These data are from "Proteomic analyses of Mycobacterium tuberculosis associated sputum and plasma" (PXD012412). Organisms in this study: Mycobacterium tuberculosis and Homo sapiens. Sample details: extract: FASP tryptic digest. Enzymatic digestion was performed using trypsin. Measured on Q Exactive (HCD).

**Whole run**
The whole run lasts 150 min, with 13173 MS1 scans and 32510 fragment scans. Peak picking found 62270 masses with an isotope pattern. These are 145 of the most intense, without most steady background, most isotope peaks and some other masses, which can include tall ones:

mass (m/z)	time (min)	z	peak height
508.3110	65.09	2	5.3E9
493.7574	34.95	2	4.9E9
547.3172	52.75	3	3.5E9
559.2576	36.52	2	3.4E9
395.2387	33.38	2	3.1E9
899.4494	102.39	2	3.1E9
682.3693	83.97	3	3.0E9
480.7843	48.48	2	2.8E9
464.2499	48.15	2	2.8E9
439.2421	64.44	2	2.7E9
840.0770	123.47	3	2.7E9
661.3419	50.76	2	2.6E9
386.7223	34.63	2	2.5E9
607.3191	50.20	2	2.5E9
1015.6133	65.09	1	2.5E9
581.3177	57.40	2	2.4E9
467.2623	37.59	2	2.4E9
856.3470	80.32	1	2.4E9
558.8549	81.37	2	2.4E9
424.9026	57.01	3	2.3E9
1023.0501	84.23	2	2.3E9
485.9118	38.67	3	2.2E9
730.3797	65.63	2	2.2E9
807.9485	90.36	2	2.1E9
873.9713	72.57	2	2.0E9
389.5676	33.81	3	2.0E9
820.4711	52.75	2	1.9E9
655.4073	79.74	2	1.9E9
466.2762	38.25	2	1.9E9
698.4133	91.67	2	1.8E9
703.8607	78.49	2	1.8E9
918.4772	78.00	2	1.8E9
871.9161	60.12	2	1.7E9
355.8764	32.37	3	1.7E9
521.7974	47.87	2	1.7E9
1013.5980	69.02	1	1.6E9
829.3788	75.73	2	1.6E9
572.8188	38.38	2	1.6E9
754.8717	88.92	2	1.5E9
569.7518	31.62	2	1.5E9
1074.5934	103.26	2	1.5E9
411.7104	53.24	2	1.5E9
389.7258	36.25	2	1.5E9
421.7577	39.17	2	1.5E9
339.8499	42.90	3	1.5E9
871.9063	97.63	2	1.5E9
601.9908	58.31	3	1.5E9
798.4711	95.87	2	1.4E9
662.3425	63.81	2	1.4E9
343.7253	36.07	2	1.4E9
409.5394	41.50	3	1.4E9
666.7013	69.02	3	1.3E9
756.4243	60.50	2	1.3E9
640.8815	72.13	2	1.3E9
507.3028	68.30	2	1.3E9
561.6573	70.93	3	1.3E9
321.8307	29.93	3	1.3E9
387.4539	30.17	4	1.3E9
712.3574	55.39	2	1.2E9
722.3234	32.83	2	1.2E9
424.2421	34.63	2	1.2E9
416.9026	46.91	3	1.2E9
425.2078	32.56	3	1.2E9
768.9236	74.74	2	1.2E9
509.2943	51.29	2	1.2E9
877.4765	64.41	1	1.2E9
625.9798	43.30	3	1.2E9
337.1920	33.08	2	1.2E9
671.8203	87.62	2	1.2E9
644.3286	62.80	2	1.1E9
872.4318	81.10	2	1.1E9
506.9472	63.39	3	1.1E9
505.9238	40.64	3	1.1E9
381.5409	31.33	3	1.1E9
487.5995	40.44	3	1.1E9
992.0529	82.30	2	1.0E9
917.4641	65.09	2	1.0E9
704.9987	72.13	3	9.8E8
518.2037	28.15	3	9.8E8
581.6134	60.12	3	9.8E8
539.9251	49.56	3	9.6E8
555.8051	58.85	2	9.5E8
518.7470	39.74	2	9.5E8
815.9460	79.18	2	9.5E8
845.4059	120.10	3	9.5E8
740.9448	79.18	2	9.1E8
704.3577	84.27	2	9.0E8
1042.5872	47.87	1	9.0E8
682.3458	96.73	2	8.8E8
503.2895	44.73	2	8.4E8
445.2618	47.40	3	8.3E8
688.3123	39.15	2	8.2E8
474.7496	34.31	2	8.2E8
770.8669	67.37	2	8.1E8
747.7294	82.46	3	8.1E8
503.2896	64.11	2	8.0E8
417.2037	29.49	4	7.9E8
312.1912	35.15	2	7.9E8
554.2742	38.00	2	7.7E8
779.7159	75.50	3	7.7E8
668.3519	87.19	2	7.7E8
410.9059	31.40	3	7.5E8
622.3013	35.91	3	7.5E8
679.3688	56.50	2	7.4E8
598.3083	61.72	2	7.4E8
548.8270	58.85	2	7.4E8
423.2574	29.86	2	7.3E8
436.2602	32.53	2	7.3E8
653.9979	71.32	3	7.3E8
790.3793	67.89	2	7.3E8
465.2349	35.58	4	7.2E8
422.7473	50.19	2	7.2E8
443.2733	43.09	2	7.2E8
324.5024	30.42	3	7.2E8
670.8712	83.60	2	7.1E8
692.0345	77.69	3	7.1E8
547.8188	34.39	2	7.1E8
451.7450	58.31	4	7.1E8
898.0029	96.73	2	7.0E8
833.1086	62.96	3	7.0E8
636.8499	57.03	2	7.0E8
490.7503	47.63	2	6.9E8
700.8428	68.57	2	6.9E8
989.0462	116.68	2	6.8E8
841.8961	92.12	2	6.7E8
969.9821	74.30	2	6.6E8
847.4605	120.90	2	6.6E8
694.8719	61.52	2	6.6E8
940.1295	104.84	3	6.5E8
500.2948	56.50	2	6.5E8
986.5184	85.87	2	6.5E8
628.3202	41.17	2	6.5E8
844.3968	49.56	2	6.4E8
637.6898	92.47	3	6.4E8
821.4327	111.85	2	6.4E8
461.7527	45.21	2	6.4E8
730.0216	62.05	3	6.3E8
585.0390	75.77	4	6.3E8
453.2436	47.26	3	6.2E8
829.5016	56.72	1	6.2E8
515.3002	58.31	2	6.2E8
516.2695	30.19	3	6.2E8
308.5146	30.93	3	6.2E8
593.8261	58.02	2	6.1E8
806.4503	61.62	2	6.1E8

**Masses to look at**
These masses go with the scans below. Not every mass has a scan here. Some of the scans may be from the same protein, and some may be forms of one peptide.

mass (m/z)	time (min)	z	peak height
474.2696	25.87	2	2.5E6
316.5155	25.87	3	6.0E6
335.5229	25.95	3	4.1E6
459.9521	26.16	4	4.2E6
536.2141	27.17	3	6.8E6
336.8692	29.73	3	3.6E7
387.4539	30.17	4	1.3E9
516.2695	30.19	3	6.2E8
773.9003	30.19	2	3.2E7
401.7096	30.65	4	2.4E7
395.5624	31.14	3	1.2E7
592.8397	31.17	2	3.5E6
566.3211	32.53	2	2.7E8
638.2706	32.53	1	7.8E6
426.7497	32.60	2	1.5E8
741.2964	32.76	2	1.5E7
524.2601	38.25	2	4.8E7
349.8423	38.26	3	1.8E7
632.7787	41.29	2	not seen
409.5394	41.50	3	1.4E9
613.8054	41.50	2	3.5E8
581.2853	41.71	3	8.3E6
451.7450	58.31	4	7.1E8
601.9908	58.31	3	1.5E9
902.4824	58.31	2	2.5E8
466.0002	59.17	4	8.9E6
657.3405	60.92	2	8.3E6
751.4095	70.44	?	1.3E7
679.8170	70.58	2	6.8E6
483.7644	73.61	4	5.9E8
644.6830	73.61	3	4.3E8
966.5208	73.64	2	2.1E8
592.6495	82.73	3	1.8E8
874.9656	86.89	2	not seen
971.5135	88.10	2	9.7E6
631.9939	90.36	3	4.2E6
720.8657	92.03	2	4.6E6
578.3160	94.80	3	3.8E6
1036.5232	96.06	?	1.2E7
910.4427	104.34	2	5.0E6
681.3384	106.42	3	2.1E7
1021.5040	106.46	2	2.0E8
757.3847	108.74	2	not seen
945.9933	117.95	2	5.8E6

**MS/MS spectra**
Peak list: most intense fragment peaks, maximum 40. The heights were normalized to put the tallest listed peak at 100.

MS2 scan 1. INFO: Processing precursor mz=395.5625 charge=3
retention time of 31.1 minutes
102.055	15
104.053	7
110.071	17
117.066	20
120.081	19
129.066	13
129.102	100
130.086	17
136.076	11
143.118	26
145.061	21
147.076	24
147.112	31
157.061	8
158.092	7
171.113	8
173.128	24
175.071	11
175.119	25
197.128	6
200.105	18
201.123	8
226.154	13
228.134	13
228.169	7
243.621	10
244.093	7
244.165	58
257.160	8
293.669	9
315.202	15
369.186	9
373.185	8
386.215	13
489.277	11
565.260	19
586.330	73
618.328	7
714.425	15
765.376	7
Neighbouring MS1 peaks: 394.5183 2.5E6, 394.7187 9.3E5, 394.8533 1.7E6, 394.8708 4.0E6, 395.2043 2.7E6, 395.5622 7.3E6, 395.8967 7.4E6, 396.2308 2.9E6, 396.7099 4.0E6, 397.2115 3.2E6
What each peak is: 175.119 y1 +R; 489.277 y5; 586.330 y6 +P; 293.669 y6++; 714.425 y7 +K; 145.061 b2 +SG; 158.092 y1-NH3; 117.066 a2; 228.134 internal GGL
Possible sequences:
1) SGGGLVKPGGSLR 0.90
Source protein: Immunoglobulin heavy variable 3-15 (IGHV3-15, A0A0B4J1V0) (or a close relative)

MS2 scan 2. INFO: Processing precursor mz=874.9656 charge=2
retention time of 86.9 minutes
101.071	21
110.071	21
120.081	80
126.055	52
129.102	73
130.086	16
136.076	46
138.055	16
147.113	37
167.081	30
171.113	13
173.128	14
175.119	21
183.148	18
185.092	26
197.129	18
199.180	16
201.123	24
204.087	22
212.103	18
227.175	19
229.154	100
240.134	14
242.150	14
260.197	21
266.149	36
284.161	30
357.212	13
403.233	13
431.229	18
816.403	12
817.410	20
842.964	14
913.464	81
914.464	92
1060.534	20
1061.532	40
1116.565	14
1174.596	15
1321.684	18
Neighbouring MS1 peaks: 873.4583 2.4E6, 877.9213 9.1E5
What each peak is: 147.113 y1 +K; 260.197 y2 +L; 357.212 b3 +KLD; 129.102 y1-H2O; 130.086 y1-NH3; 1116.565 y10-CH4SO; 842.964 prec-CH4SO++
Possible sequences:
1) KLDVLSNDLVM(+15.99)NMLK 0.50
2) KLDVLSNDLVMNM(+15.99)LK 0.10
Source protein: Fructose-1,6-bisphosphatase 1 (FBP1, P09467), if the peptide is right

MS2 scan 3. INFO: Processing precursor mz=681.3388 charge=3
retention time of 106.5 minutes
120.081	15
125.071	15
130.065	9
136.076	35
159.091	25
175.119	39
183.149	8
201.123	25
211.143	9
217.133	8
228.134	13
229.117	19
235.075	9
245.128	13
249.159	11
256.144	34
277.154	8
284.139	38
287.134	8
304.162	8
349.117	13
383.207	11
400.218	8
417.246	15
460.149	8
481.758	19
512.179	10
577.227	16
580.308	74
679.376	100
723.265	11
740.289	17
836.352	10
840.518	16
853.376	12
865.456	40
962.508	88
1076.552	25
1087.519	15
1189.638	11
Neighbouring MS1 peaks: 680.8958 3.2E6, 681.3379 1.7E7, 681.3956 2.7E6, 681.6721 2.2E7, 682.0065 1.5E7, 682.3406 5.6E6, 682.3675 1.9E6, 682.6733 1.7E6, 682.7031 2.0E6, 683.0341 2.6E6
What each peak is: 175.119 y1 +R; 304.162 y2 +E; 417.246 y3 +L; 580.308 y4 +Y; 679.376 y5 +V; 865.456 y6 +W; 962.508 y7 +P; 481.758 y7++; 1076.552 y8 +N; 1189.638 y9 +I; 229.117 b2 +VE; 577.227 b5 +NSM(+15.99); 740.289 b6 +Y; 853.376 b7 +I; 287.134 y2-NH3; 400.218 y3-NH3; 723.265 b6-NH3; 836.352 b7-NH3; 201.123 a2; 228.134 internal IN; 235.075 internal SM(+15.99); 249.159 internal YI-CO; 256.144 internal PW-CO; 277.154 internal YI; 284.139 internal PW; 349.117 internal NSM(+15.99); 383.207 internal PWV; 512.179 internal NSM(+15.99)Y; 136.076 imm Y; 159.091 imm W
Possible sequences:
1) VENSM(+15.99)YIINPWVYLER 0.99
Source protein: Protein LEG1 homolog (LEG1, Q6P5S2)

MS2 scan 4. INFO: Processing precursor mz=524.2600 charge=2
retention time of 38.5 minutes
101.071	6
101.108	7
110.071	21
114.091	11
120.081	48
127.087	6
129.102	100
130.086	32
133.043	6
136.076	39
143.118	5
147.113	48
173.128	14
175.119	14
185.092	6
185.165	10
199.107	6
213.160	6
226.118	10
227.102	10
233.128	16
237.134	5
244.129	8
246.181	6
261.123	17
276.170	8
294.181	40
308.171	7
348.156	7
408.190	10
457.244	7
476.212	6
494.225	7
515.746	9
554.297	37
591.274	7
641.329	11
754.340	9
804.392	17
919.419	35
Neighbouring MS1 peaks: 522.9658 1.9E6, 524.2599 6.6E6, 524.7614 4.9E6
What each peak is: 147.113 y1 +K; 294.181 y2 +F; 457.244 y3 +Y; 554.297 y4 +P; 641.329 y5 +S; 804.392 y6 +Y; 919.419 y7 +D; 244.129 b2 +KD; 494.225 b4 +YS; 591.274 b5 +P; 754.340 b6 +Y; 129.102 y1-H2O; 130.086 y1-NH3; 276.170 y2-H2O; 226.118 b2-H2O; 227.102 b2-NH3; 476.212 b4-H2O; 101.108 a1; 515.746 prec-NH3++; 185.092 internal SP; 233.128 internal PY-CO; 261.123 internal PY; 348.156 internal YSP; 408.190 internal PYF; 120.081 imm F; 136.076 imm Y
Possible sequences:
1) KDYSPYFK 0.99
Source protein: Keratin, type I cytoskeletal 16 (KRT16, P08779) (or a close relative), a common contaminant

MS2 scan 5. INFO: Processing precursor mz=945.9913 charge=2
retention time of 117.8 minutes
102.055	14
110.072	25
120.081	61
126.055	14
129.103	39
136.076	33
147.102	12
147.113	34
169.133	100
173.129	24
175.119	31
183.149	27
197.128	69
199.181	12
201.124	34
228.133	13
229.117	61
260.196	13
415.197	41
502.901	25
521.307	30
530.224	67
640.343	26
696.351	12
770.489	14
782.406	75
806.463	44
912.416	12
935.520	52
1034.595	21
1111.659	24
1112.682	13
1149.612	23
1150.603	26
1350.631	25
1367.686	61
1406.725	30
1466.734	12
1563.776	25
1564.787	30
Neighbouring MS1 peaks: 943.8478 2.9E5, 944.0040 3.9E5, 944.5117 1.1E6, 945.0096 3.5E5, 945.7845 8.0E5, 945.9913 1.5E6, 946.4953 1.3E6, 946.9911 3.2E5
What each peak is: 147.113 y1 +K; 260.196 y2 +L; 521.307 y4 +NF; 806.463 y7 +ATL; 935.520 y8 +E; 1034.595 y9 +V; 1149.612 y10 +D; 1367.686 y11 +W(+31.99); 1466.734 y12 +V; 1563.776 y13 +P; 782.406 y13++; 229.117 b2 +LD; 129.103 y1-H2O; 1350.631 y11-NH3; 201.124 a2; 169.133 internal VP-CO; 197.128 internal VP; 228.133 internal LN; 415.197 internal PVW(+31.99); 530.224 internal PVW(+31.99)D; 102.055 imm E; 120.081 imm F; 1564.787 y13 M+1
Possible sequences:
1) LDVPVW(+31.99)DVEATLNFLK 0.90
Source protein: Sulfhydryl oxidase 1 (QSOX1, O00391)

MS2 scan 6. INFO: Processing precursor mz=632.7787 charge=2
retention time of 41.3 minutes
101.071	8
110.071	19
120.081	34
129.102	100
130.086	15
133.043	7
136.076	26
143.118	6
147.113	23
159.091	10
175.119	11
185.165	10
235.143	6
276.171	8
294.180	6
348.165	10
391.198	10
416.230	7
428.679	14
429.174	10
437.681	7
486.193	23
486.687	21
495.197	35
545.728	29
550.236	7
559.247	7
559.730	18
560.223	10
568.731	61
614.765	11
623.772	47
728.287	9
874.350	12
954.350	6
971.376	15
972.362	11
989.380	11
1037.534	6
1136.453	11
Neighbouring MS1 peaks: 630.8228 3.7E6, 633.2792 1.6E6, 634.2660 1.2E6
What each peak is: 147.113 y1 +K; 294.180 y2 +F; 874.350 y7; 437.681 y7++; 989.380 y8 +D; 495.197 y8++; 559.247 y9++ +K; 276.171 b2 +FK; 391.198 b3 +D; 728.287 b6 +LGE(+37.95); 429.174 b7++ +E; 971.376 b8 +N; 486.193 b8++; 559.730 b9++ +F; 129.102 y1-H2O; 130.086 y1-NH3; 428.679 y7-H2O++; 972.362 y8-NH3; 486.687 y8-NH3++; 550.236 y9-H2O++; 954.350 b8-NH3; 623.772 prec-H2O++; 120.081 imm F
Possible sequences:
1) FKDLGEENFK with a calcium ion in place of two protons (+37.947 Da) (unlocalised) 0.90
Source protein: Albumin (ALB, P02768)

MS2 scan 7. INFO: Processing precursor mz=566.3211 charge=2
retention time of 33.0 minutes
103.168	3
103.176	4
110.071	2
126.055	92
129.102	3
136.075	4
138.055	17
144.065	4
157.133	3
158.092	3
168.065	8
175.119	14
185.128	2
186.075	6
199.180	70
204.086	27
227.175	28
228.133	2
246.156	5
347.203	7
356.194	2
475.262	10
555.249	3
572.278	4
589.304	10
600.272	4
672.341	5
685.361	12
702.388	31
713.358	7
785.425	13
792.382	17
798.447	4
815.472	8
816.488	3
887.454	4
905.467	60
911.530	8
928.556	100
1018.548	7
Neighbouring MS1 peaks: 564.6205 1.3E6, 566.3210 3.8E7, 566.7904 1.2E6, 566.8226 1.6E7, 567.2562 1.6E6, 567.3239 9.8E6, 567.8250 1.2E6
What each peak is: 175.119 y1 +R; 246.156 y2 +A; 347.203 y3 +T; 475.262 y4 +Q; 792.382 y5 +N(+203.08); 905.467 y6 +L; 1018.548 y7 +I; 227.175 b2 +II; 158.092 y1-NH3; 887.454 y6-H2O; 199.180 a2
Possible sequences:
1) IILN(+203.08)QTAR 0.65
Source protein: Protein LEG1 homolog (LEG1, Q6P5S2), if the peptide is right

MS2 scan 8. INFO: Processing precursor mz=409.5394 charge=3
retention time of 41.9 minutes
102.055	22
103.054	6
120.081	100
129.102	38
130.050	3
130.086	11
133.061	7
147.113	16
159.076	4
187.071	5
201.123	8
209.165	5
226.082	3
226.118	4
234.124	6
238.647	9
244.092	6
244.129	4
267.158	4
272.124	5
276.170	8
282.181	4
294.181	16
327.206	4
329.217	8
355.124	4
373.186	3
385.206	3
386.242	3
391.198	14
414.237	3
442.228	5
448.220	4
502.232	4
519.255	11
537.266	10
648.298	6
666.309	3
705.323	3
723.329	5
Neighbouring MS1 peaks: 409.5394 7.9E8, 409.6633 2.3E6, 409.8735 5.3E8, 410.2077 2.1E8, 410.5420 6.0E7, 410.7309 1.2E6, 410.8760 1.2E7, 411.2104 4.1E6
Compared with scan 6, this peptide measures about 37.95 Da lighter. Shared peaks include that scan's b2, b3, y1 and y2.
What each peak is: 147.113 y1 +K; 294.181 y2 +F; 537.266 y4 +EN; 666.309 y5 +E; 723.329 y6 +G; 276.170 b2 +FK; 391.198 b3 +D; 129.102 y1-H2O; 130.086 y1-NH3; 519.255 y4-H2O; 648.298 y5-H2O; 705.323 y6-H2O; 373.186 b3-H2O; 244.129 b4-NH3++; 159.076 internal GE-CO; 187.071 internal GE; 226.082 internal EN-H2O; 244.092 internal EN; 414.237 internal KDLG; 102.055 imm E; 120.081 imm F
Possible sequences:
1) FKDLGEENFK 0.99
Source protein: Albumin (ALB, P02768)

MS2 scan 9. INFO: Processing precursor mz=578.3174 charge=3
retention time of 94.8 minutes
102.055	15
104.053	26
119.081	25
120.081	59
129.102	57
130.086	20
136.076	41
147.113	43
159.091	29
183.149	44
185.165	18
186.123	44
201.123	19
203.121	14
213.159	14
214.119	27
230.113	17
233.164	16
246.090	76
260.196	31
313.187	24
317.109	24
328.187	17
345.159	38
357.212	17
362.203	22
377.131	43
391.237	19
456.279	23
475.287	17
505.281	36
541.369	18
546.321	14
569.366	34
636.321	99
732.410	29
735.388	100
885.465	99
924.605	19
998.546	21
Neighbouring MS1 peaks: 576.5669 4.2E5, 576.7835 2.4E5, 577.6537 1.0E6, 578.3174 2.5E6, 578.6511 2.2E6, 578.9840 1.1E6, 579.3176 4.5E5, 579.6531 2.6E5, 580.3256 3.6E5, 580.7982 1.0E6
What each peak is: 147.113 y1 +K; 260.196 y2 +L; 391.237 y3 +M; 505.281 y4 +N; 636.321 y5 +M; 735.388 y6 +V; 357.212 b3 +KLD; 456.279 b4 +V; 569.366 b5 +L; 885.465 b8 +SND; 998.546 b9 +L; 129.102 y1-H2O; 130.086 y1-NH3; 541.369 a5; 185.165 internal VL-CO; 201.123 internal LS; 213.159 internal VL; 246.090 internal MN; 317.109 internal SND; 328.187 internal LDV; 345.159 internal VMN; 377.131 internal MNM; 104.053 imm M
Possible sequences:
1) KLDVLSNDLVMNMLK 0.99
Source protein: Fructose-1,6-bisphosphatase 1 (FBP1, P09467)

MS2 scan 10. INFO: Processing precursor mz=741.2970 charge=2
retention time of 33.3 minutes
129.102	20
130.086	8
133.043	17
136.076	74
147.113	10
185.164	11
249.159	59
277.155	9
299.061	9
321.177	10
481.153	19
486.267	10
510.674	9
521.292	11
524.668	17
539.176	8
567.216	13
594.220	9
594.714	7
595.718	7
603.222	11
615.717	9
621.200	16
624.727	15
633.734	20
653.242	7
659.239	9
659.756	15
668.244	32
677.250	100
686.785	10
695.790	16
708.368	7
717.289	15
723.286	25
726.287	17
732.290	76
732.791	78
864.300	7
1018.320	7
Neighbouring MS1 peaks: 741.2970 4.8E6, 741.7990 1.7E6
What each peak is: 147.113 y1 +K; 321.177 y3 +SS; 521.292 y5 +SI; 603.222 y10++; 277.155 b2 +YI; 129.102 y1-H2O; 130.086 y1-NH3; 594.220 y10-H2O++; 594.714 y10-NH3++; 249.159 a2; 732.290 prec-H2O++; 732.791 prec-NH3++; 133.043 imm C(cam); 136.076 imm Y
Possible sequences:
1) YIC(+57.02)ENQDSISSK, carrying a calcium ion in place of two protons (+37.947 Da) at an undetermined site 0.40
Source protein: Albumin (ALB, P02768), if the peptide is right

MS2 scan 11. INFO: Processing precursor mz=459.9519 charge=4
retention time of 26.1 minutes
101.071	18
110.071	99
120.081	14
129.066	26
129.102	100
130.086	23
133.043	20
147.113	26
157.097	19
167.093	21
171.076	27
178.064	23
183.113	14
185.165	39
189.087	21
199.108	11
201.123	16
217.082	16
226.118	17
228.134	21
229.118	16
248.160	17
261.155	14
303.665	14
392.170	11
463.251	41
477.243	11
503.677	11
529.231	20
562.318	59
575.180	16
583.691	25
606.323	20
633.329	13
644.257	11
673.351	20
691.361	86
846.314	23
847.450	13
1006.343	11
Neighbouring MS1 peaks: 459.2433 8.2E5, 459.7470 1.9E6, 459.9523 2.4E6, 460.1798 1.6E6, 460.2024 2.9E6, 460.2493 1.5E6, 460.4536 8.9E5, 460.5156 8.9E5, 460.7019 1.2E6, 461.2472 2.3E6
What each peak is: 147.113 y1 +K; 261.155 y2 +N; 606.323 y5 +PTF; 303.665 y5++; 217.082 b2 +TD; 129.102 y1-H2O; 130.086 y1-NH3; 189.087 a2; 101.071 imm Q; 110.071 imm H; 120.081 imm F
Possible sequences:
1) TDTSHHDQDH(+57.02)PTFNK 0.10
2) TDTSH(+57.02)HDQDHPTFNK 0.10
3) TDTSHH(+57.02)DQDHPTFNK 0.10
Source protein: Alpha-1-antitrypsin (SERPINA1, P01009), if the peptide is right

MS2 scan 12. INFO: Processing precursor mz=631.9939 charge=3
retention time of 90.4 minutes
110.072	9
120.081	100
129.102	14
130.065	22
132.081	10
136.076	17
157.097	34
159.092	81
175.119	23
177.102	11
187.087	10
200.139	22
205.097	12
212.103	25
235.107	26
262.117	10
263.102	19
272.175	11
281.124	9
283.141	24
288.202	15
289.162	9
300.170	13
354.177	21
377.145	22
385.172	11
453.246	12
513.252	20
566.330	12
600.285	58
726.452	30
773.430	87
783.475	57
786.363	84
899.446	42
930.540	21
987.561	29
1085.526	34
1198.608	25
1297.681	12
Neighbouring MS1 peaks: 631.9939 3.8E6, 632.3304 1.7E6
What each peak is: 175.119 y1 +R; 289.162 y2 +N; 513.252 y4 +SH; 600.285 y5 +S; 786.363 y6 +W; 899.446 y7 +L; 1085.526 y8 +W; 1198.608 y9 +L; 1297.681 y10 +V; 157.097 b2 +VG; 385.172 y6-NH3++; 129.102 a2; 212.103 internal PN; 272.175 internal LW-CO; 283.141 internal PNA; 300.170 internal LW; 354.177 internal PNAA; 453.246 internal PNAAV; 566.330 internal PNAAVL; 110.072 imm H; 159.092 imm W
Possible sequences:
1) VGSPNAAVLWLWSSHNR 0.99
Source protein: Sulfhydryl oxidase 1 (QSOX1, O00391)

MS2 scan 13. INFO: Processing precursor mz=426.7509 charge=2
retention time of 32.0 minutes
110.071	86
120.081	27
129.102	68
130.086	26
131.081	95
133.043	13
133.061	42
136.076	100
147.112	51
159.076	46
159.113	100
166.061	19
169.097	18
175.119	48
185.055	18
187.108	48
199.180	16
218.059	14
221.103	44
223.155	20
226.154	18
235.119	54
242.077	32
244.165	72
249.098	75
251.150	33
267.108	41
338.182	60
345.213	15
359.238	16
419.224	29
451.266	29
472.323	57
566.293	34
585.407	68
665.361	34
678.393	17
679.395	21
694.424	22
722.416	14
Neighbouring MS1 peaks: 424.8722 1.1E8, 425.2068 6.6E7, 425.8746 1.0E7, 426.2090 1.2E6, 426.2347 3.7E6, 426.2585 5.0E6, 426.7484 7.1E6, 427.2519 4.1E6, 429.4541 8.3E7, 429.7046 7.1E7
What each peak is: 147.112 y1 +K; 244.165 y2 +P; 694.424 y6; 159.076 b2 +SA; 129.102 y1-H2O; 130.086 y1-NH3; 226.154 y2-H2O; 131.081 a2; 338.182 internal SLH; 451.266 internal SLHL; 110.071 imm H
Possible sequences:
1) SASLHLPK 0.90
Source protein: Alpha-1-antitrypsin (SERPINA1, P01009)

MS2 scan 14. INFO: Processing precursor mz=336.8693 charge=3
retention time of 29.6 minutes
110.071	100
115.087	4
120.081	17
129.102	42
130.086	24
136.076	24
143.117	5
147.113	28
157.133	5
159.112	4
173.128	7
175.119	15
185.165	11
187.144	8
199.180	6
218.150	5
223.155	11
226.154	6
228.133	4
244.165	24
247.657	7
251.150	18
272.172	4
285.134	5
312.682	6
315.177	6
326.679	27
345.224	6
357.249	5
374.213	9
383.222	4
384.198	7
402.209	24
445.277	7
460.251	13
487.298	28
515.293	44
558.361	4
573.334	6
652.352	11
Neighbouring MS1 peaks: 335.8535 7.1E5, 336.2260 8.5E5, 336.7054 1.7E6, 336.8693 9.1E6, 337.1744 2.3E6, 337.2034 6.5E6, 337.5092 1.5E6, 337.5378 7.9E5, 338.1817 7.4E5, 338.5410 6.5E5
Relative to scan 13, this peptide measures about 156.10 Da heavier. Recurring here: that scan's y1 and y2. Shifted by that mass: scan 13's b2 to 315.177 (b3 here).
What each peak is: 147.113 y1 +K; 244.165 y2 +P; 357.249 y3 +L; 247.657 y4++ +H; 315.177 b3 +RSA; 402.209 b4 +S; 515.293 b5 +L; 652.352 b6 +H; 326.679 b6++; 383.222 b7++ +L; 129.102 y1-H2O; 130.086 y1-NH3; 226.154 y2-H2O; 384.198 b4-H2O; 374.213 b7-H2O++; 487.298 a5; 223.155 internal LH-CO; 251.150 internal LH; 110.071 imm H
Possible sequences:
1) RSASLHLPK 0.99
Source protein: Alpha-1-antitrypsin (SERPINA1, P01009)

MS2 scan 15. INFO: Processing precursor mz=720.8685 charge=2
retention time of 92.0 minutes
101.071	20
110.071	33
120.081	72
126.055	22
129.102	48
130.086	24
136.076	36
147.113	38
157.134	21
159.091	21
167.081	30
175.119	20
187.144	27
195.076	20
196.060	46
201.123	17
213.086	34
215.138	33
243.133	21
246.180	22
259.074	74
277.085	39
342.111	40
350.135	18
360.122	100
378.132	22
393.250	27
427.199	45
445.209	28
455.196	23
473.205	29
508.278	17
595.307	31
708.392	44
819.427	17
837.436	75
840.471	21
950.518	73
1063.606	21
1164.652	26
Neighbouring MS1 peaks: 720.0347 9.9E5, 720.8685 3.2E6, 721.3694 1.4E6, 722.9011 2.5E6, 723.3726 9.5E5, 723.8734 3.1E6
What each peak is: 147.113 y1 +K; 246.180 y2 +V; 393.250 y3 +F; 508.278 y4 +D; 595.307 y5 +S; 708.392 y6 +L; 837.436 y7 +E; 950.518 y8 +L; 1063.606 y9 +L; 1164.652 y10 +T; 277.085 b2 +EM(+15.99); 378.132 b3 +T; 129.102 y1-H2O; 130.086 y1-NH3; 819.427 y7-H2O; 213.086 b2-CH4SO; 259.074 b2-H2O; 360.122 b3-H2O; 473.205 b4-H2O; 350.135 a3; 187.144 internal TL-CO; 201.123 internal LS; 215.138 internal TL; 243.133 internal LE; 120.081 imm F
Possible sequences:
1) EM(+15.99)TLLELSDFVK 0.99
Source protein: Large ribosomal subunit protein bL12 (rplL, P9WHE3, Mycobacterium tuberculosis)

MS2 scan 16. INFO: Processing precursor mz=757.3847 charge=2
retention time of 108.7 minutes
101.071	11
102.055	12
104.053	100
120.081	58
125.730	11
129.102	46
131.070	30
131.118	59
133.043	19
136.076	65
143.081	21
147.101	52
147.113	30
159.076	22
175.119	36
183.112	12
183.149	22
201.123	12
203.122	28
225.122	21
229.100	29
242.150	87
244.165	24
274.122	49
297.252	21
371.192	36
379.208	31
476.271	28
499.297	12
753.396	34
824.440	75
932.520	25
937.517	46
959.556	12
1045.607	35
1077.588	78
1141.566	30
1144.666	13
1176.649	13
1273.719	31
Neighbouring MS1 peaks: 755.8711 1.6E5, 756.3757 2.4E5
What each peak is: 175.119 y1 +R; 379.208 y3 +GF; 753.396 y6 +NFL; 824.440 y7 +A; 937.517 y8 +L; 143.081 b2 +AA; 274.122 b3 +M; 1077.588 y10-CH4SO; 1176.649 y11-CH4SO; 104.053 imm M; 120.081 imm F
Possible sequences:
1) AAMVGM(+15.99)LANFLGFR 0.99
Source protein: Angiotensinogen (AGT, P01019)

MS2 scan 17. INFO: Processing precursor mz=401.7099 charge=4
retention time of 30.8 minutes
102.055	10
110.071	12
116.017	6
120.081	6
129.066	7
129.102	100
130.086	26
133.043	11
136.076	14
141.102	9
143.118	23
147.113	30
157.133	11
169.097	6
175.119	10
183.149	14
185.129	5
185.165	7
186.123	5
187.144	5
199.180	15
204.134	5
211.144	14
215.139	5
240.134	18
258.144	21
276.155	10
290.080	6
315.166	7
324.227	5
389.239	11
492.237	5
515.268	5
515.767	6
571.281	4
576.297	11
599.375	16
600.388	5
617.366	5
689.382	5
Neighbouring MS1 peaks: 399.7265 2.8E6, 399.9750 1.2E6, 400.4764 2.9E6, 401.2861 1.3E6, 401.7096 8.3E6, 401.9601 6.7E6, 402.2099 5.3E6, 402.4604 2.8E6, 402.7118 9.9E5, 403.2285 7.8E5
What each peak is: 147.113 y1 +K; 276.155 y2 +E; 389.239 y3 +L; 599.375 y5 +PL; 129.102 y1-H2O; 130.086 y1-NH3; 258.144 y2-H2O; 141.102 b2-H2O++; 143.118 a1; 324.227 internal PLL; 102.055 imm E; 133.043 imm C(cam)
Possible sequences:
1) (+57.02)-LKEC(+57.02)C(+57.02)EKPLLEK 0.20
2) LKEC(+57.02)C(+57.02)EK(+57.02)PLLEK 0.05
3) LK(+57.02)EC(+57.02)C(+57.02)EKPLLEK 0.05
Source protein: Albumin (ALB, P02768), if the peptide is right

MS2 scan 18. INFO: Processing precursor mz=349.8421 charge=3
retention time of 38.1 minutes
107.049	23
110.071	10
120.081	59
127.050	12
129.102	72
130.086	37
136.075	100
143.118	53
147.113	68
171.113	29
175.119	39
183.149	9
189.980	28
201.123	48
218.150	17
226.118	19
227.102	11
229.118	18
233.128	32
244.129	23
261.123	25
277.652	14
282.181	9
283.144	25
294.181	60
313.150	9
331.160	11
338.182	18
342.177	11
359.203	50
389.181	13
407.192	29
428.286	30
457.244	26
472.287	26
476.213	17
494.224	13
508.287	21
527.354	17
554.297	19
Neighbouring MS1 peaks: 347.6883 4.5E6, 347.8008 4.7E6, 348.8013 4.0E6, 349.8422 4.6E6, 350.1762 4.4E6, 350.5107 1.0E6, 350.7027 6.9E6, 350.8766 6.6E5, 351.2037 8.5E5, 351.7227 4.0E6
Same neutral mass as scan 4, at another charge and at about the same time. Recurring here: scan 4's b2, b4, y1, y2, y3 and y4.
What each peak is: 147.113 y1 +K; 294.181 y2 +F; 457.244 y3 +Y; 554.297 y4 +P; 277.652 y4++; 244.129 b2 +KD; 407.192 b3 +Y; 494.224 b4 +S; 129.102 y1-H2O; 130.086 y1-NH3; 226.118 b2-H2O; 227.102 b2-NH3; 389.181 b3-H2O; 476.213 b4-H2O; 233.128 internal PY-CO; 261.123 internal PY; 120.081 imm F; 136.075 imm Y
Possible sequences:
1) KDYSPYFK 0.99
Source protein: Keratin, type I cytoskeletal 16 (KRT16, P08779) (or a close relative), a common contaminant

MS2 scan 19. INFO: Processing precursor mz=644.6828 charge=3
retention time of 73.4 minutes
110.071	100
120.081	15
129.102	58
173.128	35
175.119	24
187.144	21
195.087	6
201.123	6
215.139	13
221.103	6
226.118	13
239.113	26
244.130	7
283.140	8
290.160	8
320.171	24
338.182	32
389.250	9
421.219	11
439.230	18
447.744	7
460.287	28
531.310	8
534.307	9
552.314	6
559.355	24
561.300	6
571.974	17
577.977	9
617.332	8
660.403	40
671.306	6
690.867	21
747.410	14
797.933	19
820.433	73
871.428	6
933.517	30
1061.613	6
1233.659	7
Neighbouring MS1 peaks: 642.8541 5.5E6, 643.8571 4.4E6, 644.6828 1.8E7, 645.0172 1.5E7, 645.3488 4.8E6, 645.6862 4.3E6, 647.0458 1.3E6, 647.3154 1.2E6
What each peak is: 175.119 y1 +R; 389.250 y3 +TL; 460.287 y4 +A; 559.355 y5 +V; 660.403 y6 +T; 820.433 y7 +C(+57.02); 933.517 y8 +L; 1061.613 y9 +K; 531.310 y9++; 1233.659 y11 +GD; 617.332 y11++; 690.867 y12++ +F; 747.410 y13++ +L; 797.933 y14++ +T; 577.977 y15+++ +H; 201.123 b2 +SL; 338.182 b3 +H; 439.230 b4 +T; 552.314 b5 +L; 871.428 b8 +FGD; 320.171 b3-H2O; 421.219 b4-H2O; 534.307 b5-H2O; 173.128 a2; 187.144 internal TL-CO; 215.139 internal TL; 221.103 internal HT-H2O; 239.113 internal HT; 244.130 internal DK; 110.071 imm H; 120.081 imm F
Possible sequences:
1) SLHTLFGDKLC(+57.02)TVATLR 0.99
Source protein: Albumin (ALB, P02768)

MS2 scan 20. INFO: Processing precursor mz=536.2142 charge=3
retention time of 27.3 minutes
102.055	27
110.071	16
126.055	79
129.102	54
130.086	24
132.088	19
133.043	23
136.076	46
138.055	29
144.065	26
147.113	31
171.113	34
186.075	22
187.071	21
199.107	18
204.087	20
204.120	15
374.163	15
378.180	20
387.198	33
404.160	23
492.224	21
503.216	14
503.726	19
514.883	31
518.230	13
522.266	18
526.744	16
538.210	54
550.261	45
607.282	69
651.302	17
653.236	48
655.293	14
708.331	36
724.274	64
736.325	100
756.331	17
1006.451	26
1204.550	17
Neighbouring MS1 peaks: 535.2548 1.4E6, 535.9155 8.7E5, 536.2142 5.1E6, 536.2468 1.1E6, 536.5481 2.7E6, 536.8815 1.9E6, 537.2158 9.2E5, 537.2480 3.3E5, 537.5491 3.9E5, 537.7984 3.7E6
What each peak is: 147.113 y1 +K; 378.180 y3 +C(+57.02)A; 538.210 y4 +C(+57.02); 653.236 y5 +D; 724.274 y6 +A; 387.198 b3 +RET; 550.261 b4 +Y; 607.282 b5 +G; 736.325 b6 +E; 129.102 y1-H2O; 130.086 y1-NH3; 522.266 a4; 708.331 a6; 514.883 prec-CH4SO+++; 187.071 internal GE; 102.055 imm E; 133.043 imm C(cam); 136.076 imm Y
Possible sequences:
1) RETYGEM(+15.99)ADC(+57.02)C(+57.02)AK 0.99
Source protein: Albumin (ALB, P02768)

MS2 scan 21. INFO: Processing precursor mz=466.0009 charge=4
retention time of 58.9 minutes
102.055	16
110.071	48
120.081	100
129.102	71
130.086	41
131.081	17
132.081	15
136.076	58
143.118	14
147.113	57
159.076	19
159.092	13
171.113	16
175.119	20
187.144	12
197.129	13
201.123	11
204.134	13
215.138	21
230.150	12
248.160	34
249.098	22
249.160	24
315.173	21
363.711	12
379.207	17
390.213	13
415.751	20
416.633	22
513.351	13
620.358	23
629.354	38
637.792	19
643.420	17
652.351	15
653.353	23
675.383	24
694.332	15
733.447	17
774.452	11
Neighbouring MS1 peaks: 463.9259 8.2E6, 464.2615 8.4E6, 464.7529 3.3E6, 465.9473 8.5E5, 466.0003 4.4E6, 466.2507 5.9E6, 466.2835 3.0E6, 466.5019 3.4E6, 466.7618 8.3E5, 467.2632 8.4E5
What each peak is: 147.113 y1 +K; 248.160 y2 +T; 363.711 y6++; 379.207 b3 +LQH; 694.332 b11++; 129.102 y1-H2O; 130.086 y1-NH3; 230.150 y2-H2O; 102.055 imm E; 110.071 imm H
Possible sequences:
1) LQHLENE(+57.02)LTHDIITK 0.10
2) LQHLE(+57.02)NELTHDIITK 0.10
3) (+57.02)-LQHLENELTHDIITK 0.05
Source protein: Alpha-1-antitrypsin (SERPINA1, P01009), if the peptide is right

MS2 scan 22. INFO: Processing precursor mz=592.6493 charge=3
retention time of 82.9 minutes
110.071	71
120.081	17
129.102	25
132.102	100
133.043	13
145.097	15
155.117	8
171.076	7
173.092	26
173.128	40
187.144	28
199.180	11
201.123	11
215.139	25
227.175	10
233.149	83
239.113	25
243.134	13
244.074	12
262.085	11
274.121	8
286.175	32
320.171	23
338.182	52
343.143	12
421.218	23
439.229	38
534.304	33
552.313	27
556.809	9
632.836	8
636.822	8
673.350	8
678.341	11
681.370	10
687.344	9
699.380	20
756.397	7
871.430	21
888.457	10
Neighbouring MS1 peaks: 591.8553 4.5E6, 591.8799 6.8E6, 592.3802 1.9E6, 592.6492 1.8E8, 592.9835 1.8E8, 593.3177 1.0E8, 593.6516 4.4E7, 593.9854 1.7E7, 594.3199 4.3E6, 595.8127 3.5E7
Against scan 19, the neutral mass is about 156.10 Da lighter. Shared peaks include scan 19's b2, b3, b4, b5 and b8. Shifted by that mass: scan 19's y3 to 233.149 (y2 here).
What each peak is: 132.102 y1 +L; 233.149 y2 +T; 201.123 b2 +SL; 338.182 b3 +H; 439.229 b4 +T; 552.313 b5 +L; 699.380 b6 +F; 756.397 b7 +G; 871.430 b8 +D; 556.809 b10++ +KL; 636.822 b11++ +C(+57.02); 687.344 b12++ +T; 215.139 y2-H2O; 286.175 y3-H2O; 320.171 b3-H2O; 421.218 b4-H2O; 534.304 b5-H2O; 681.370 b6-H2O; 678.341 b12-H2O++; 173.128 a2; 145.097 internal AT-CO; 173.092 internal AT; 239.113 internal HT; 244.074 internal C(+57.02)T-H2O; 262.085 internal C(+57.02)T; 274.121 internal LC(+57.02); 110.071 imm H; 120.081 imm F; 133.043 imm C(cam)
Possible sequences:
1) SLHTLFGDKLC(+57.02)TVATL 0.99
Source protein: Albumin (ALB, P02768)

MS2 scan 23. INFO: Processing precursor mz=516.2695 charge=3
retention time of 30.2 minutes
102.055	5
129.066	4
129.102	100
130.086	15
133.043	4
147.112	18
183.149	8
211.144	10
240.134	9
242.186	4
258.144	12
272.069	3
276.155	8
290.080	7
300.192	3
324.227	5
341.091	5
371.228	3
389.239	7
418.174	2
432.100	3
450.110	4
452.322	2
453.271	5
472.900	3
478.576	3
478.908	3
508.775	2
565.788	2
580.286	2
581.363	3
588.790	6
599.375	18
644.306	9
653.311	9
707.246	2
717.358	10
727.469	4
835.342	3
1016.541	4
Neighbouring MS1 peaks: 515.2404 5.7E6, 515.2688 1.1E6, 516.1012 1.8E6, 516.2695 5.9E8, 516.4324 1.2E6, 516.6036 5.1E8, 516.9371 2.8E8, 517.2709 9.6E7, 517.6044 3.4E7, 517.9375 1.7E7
What each peak is: 147.112 y1 +K; 276.155 y2 +E; 389.239 y3 +L; 599.375 y5 +PL; 300.192 y5++; 727.469 y6 +K; 1016.541 y8 +C(+57.02)E; 508.775 y8++; 588.790 y9++ +C(+57.02); 653.311 y10++ +E; 717.358 y11++ +K; 478.576 y11+++; 242.186 b2 +LK; 371.228 b3 +E; 129.102 y1-H2O; 130.086 y1-NH3; 258.144 y2-H2O; 581.363 y5-H2O; 644.306 y10-H2O++; 183.149 internal PL-CO; 211.144 internal PL; 272.069 internal EC(+57.02)-H2O; 290.080 internal EC(+57.02); 324.227 internal PLL; 418.174 internal KEC(+57.02); 432.100 internal EC(+57.02)C(+57.02)-H2O; 450.110 internal EC(+57.02)C(+57.02); 452.322 internal KPLL; 453.271 internal PLLE; 102.055 imm E; 133.043 imm C(cam); 478.908 y11+++ M+1
Possible sequences:
1) LKEC(+57.02)C(+57.02)EKPLLEK 0.99
Source protein: Albumin (ALB, P02768)

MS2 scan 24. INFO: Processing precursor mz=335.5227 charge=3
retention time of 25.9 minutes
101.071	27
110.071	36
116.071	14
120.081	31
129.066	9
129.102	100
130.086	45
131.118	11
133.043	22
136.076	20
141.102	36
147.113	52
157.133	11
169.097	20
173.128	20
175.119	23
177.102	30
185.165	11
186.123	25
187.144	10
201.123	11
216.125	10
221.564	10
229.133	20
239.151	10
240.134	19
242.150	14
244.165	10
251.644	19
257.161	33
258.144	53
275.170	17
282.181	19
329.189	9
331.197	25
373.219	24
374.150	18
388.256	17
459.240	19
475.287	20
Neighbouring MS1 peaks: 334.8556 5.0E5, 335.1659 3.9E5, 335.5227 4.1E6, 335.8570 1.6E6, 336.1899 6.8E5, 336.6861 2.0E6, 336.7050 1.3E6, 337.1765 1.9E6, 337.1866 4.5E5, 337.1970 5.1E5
What each peak is: 147.113 y1 +K; 275.170 y2 +Q; 388.256 y3 +L; 475.287 y4 +S; 459.240 b3 +(+57.02)-LKC(+57.02); 129.102 y1-H2O; 130.086 y1-NH3; 257.161 y2-H2O; 258.144 y2-NH3; 282.181 b2-NH3; 141.102 b2-H2O++; 101.071 imm Q; 133.043 imm C(cam)
Possible sequences:
1) (+57.02)-LKC(+57.02)ASLQK 0.55
2) LK(+57.02)C(+57.02)ASLQK 0.20
Source protein: Albumin (ALB, P02768), if the peptide is right

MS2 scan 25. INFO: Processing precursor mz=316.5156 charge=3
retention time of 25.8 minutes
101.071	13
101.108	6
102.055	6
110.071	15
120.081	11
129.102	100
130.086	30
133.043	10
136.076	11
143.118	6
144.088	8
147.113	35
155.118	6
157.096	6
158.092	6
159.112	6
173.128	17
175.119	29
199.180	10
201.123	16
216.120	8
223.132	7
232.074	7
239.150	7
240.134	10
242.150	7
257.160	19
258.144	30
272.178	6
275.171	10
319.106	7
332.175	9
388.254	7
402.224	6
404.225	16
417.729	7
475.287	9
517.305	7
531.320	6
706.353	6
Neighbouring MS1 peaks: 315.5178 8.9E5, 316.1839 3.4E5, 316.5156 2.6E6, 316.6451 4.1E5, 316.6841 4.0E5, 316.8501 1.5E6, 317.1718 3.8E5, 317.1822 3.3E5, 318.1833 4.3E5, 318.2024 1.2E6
What each peak is: 147.113 y1 +K; 275.171 y2 +Q; 388.254 y3 +L; 475.287 y4 +S; 706.353 y6 +C(+57.02)A; 417.729 y7++ +K; 129.102 y1-H2O; 130.086 y1-NH3; 257.160 y2-H2O; 258.144 y2-NH3; 319.106 internal C(+57.02)AS; 101.071 imm Q; 101.108 imm K; 133.043 imm C(cam)
Possible sequences:
1) LKC(+57.02)ASLQK 0.99
Source protein: Albumin (ALB, P02768)

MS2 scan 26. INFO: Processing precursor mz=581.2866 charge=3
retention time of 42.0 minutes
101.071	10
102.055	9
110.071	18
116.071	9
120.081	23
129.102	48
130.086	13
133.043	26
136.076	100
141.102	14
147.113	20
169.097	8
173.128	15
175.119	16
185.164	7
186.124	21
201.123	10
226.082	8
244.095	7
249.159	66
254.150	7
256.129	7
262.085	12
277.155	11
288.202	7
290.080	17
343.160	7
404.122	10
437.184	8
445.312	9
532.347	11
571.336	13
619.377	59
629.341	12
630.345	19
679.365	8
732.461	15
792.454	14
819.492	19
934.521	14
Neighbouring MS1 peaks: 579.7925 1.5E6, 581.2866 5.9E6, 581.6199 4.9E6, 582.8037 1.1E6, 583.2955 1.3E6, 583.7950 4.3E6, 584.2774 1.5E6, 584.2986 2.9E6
What each peak is: 147.113 y1 +K; 445.312 y3 +K(+57.02)L; 532.347 y4 +S; 619.377 y5 +S; 732.461 y6 +I; 819.492 y7 +S; 934.521 y8 +D; 277.155 b2 +YI; 437.184 b3 +C(+57.02); 129.102 y1-H2O; 130.086 y1-NH3; 249.159 a2; 173.128 internal SI-CO; 201.123 internal SI; 226.082 internal EN-H2O; 244.095 internal EN; 262.085 internal C(+57.02)E-CO; 290.080 internal C(+57.02)E; 404.122 internal C(+57.02)EN; 101.071 imm Q; 102.055 imm E; 133.043 imm C(cam); 136.076 imm Y
Possible sequences:
1) YIC(+57.02)ENQDSISSK(+57.02)LK 0.75
Source protein: Albumin (ALB, P02768), if the peptide is right

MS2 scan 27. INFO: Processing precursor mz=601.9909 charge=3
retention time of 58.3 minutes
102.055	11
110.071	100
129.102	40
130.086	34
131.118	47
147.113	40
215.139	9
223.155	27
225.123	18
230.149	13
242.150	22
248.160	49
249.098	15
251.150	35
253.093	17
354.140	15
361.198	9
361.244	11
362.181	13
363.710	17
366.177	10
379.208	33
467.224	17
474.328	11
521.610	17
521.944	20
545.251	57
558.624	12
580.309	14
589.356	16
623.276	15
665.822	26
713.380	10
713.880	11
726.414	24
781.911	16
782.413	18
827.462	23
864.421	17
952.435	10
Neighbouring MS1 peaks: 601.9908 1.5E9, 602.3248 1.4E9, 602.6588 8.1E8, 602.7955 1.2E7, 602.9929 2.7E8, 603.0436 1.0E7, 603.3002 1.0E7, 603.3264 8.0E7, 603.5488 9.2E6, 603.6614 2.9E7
What each peak is: 147.113 y1 +K; 248.160 y2 +T; 361.244 y3 +I; 474.328 y4 +I; 589.356 y5 +D; 726.414 y6 +H; 363.710 y6++; 827.462 y7 +T; 713.380 y12++; 781.911 y13++ +H; 521.610 y13+++; 242.150 b2 +LQ; 379.208 b3 +H; 864.421 b7; 665.822 b11++; 129.102 y1-H2O; 130.086 y1-NH3; 230.149 y2-H2O; 225.123 b2-NH3; 361.198 b3-H2O; 362.181 b3-NH3; 215.139 internal LT; 223.155 internal HL-CO; 251.150 internal HL; 253.093 internal HD; 354.140 internal THD; 366.177 internal HDI; 467.224 internal LTHD; 102.055 imm E; 110.071 imm H; 521.944 y13+++ M+1; 713.880 y12++ M+1; 782.413 y13++ M+1
Possible sequences:
1) LQHLENELTHDIITK 0.99
Source protein: Alpha-1-antitrypsin (SERPINA1, P01009)

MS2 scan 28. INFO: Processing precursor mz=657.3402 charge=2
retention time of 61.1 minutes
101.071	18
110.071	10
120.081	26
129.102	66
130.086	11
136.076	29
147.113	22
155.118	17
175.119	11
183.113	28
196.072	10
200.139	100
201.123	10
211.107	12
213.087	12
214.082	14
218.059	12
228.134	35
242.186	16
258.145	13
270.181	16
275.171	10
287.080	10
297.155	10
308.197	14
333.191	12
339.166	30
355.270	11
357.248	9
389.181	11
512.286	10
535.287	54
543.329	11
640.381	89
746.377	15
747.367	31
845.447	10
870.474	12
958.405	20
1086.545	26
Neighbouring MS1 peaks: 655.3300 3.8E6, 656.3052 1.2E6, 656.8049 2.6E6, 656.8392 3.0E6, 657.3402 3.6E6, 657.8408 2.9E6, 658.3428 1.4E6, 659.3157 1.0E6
What each peak is: 147.113 y1 +K; 333.191 y2 +W; 543.329 y4 +PL; 640.381 y5 +P; 870.474 y7 +TE; 1086.545 y9 +SE; 228.134 b2 +NL; 129.102 y1-H2O; 130.086 y1-NH3; 211.107 b2-NH3; 297.155 b3-H2O; 200.139 a2; 308.197 internal PPL
Possible sequences:
1) NLSETEPPLWK 0.99
Source protein: Protein LEG1 homolog (LEG1, Q6P5S2)

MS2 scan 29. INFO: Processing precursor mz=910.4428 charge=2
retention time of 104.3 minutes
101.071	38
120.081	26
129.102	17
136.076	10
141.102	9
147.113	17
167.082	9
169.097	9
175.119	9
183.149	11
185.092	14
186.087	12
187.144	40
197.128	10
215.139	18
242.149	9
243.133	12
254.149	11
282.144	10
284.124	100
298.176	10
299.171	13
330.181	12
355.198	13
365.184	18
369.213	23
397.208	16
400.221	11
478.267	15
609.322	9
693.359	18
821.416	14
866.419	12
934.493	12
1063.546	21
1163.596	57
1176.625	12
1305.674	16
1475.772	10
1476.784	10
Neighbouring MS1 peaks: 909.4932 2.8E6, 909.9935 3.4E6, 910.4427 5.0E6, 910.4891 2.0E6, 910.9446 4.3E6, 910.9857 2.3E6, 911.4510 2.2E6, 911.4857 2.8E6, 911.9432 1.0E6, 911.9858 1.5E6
What each peak is: 147.113 y1 +K; 609.322 y5; 866.419 y8 +AAD; 1163.596 y11 +PSL; 129.102 y1-H2O; 120.081 imm F
Possible sequences:
1) EMPADLPSLAADFVESK 0.70
Source protein: Albumin (ALB, P02768), if the peptide is right

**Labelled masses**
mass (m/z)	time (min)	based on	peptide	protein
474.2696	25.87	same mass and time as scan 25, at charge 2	LKC(+57.02)ASLQK	ALB
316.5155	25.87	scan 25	LKC(+57.02)ASLQK	ALB
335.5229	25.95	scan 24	(+57.02)-LKC(+57.02)ASLQK (uncertain)	ALB, if the peptide is right
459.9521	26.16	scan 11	TDTSHHDQDH(+57.02)PTFNK (only a guess)	SERPINA1, if the peptide is right
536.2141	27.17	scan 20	RETYGEM(+15.99)ADC(+57.02)C(+57.02)AK	ALB
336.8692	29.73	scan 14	RSASLHLPK	SERPINA1
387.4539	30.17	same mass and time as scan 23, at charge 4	LKEC(+57.02)C(+57.02)EKPLLEK	ALB
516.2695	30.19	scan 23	LKEC(+57.02)C(+57.02)EKPLLEK	ALB
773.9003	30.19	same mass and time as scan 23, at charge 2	LKEC(+57.02)C(+57.02)EKPLLEK	ALB
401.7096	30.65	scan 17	(+57.02)-LKEC(+57.02)C(+57.02)EKPLLEK (only a guess)	ALB, if the peptide is right
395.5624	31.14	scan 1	SGGGLVKPGGSLR	IGHV3-15 (or a close relative)
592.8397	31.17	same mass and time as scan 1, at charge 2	SGGGLVKPGGSLR	IGHV3-15 (or a close relative)
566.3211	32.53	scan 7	IILN(+203.08)QTAR (uncertain)	LEG1, if the peptide is right
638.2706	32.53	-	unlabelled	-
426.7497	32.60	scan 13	SASLHLPK	SERPINA1
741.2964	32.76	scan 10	YIC(+57.02)ENQDSISSK and a calcium ion in place of two protons (+37.947 Da), position not fixed by the fragments (only a guess)	ALB, if the peptide is right
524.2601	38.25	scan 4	KDYSPYFK	KRT16 (or a close relative), a contaminant
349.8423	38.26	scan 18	KDYSPYFK	KRT16 (or a close relative), a contaminant
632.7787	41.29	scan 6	FKDLGEENFK with a calcium ion in place of two protons (+37.947 Da); the site is not settled	ALB
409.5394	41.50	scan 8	FKDLGEENFK	ALB
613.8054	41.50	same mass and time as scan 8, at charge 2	FKDLGEENFK	ALB
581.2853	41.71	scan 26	YIC(+57.02)ENQDSISSK(+57.02)LK (uncertain)	ALB, if the peptide is right
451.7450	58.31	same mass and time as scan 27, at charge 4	LQHLENELTHDIITK	SERPINA1
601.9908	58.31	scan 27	LQHLENELTHDIITK	SERPINA1
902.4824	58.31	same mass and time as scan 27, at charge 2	LQHLENELTHDIITK	SERPINA1
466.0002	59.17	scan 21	LQHLENE(+57.02)LTHDIITK (only a guess)	SERPINA1, if the peptide is right
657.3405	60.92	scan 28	NLSETEPPLWK	LEG1
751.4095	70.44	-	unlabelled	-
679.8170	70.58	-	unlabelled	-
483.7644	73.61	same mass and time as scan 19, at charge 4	SLHTLFGDKLC(+57.02)TVATLR	ALB
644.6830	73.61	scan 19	SLHTLFGDKLC(+57.02)TVATLR	ALB
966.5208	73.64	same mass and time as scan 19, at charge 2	SLHTLFGDKLC(+57.02)TVATLR	ALB
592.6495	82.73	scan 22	SLHTLFGDKLC(+57.02)TVATL	ALB
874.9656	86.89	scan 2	KLDVLSNDLVM(+15.99)NMLK (uncertain)	FBP1, if the peptide is right
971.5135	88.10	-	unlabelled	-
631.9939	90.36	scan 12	VGSPNAAVLWLWSSHNR	QSOX1
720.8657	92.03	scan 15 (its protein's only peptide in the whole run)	EM(+15.99)TLLELSDFVK	rplL (rests on one peptide)
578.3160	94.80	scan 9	KLDVLSNDLVMNMLK	FBP1
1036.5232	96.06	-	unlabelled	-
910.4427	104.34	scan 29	EMPADLPSLAADFVESK (uncertain)	ALB, if the peptide is right
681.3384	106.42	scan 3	VENSM(+15.99)YIINPWVYLER	LEG1
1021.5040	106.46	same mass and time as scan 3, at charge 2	VENSM(+15.99)YIINPWVYLER	LEG1
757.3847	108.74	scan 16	AAMVGM(+15.99)LANFLGFR	AGT
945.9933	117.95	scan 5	LDVPVW(+31.99)DVEATLNFLK	QSOX1

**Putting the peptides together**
- Scans 3 and 28: 2 peptides of Protein LEG1 homolog (LEG1, Q6P5S2). These scans cover residues 24-34 and 45-60 of its 330 residues. Scan 7 may belong here too.
- Scans 5 and 12: 2 peptides of Sulfhydryl oxidase 1 (QSOX1, O00391). These scans cover residues 467-483 and 517-532 of its 747 residues.
- Scans 6, 8, 19, 20, 22, 23 and 25: 6 peptides of Albumin (ALB, P02768). These scans cover residues 35-44, 89-117, 222-229 and 299-310 of its 609 residues. Scans 10, 17, 24, 26 and 29 may belong here too.
- Scans 13, 14 and 27: 3 peptides of Alpha-1-antitrypsin (SERPINA1, P01009). These scans cover residues 284-298 and 306-314 of its 418 residues. Scans 11 and 21 may belong here too.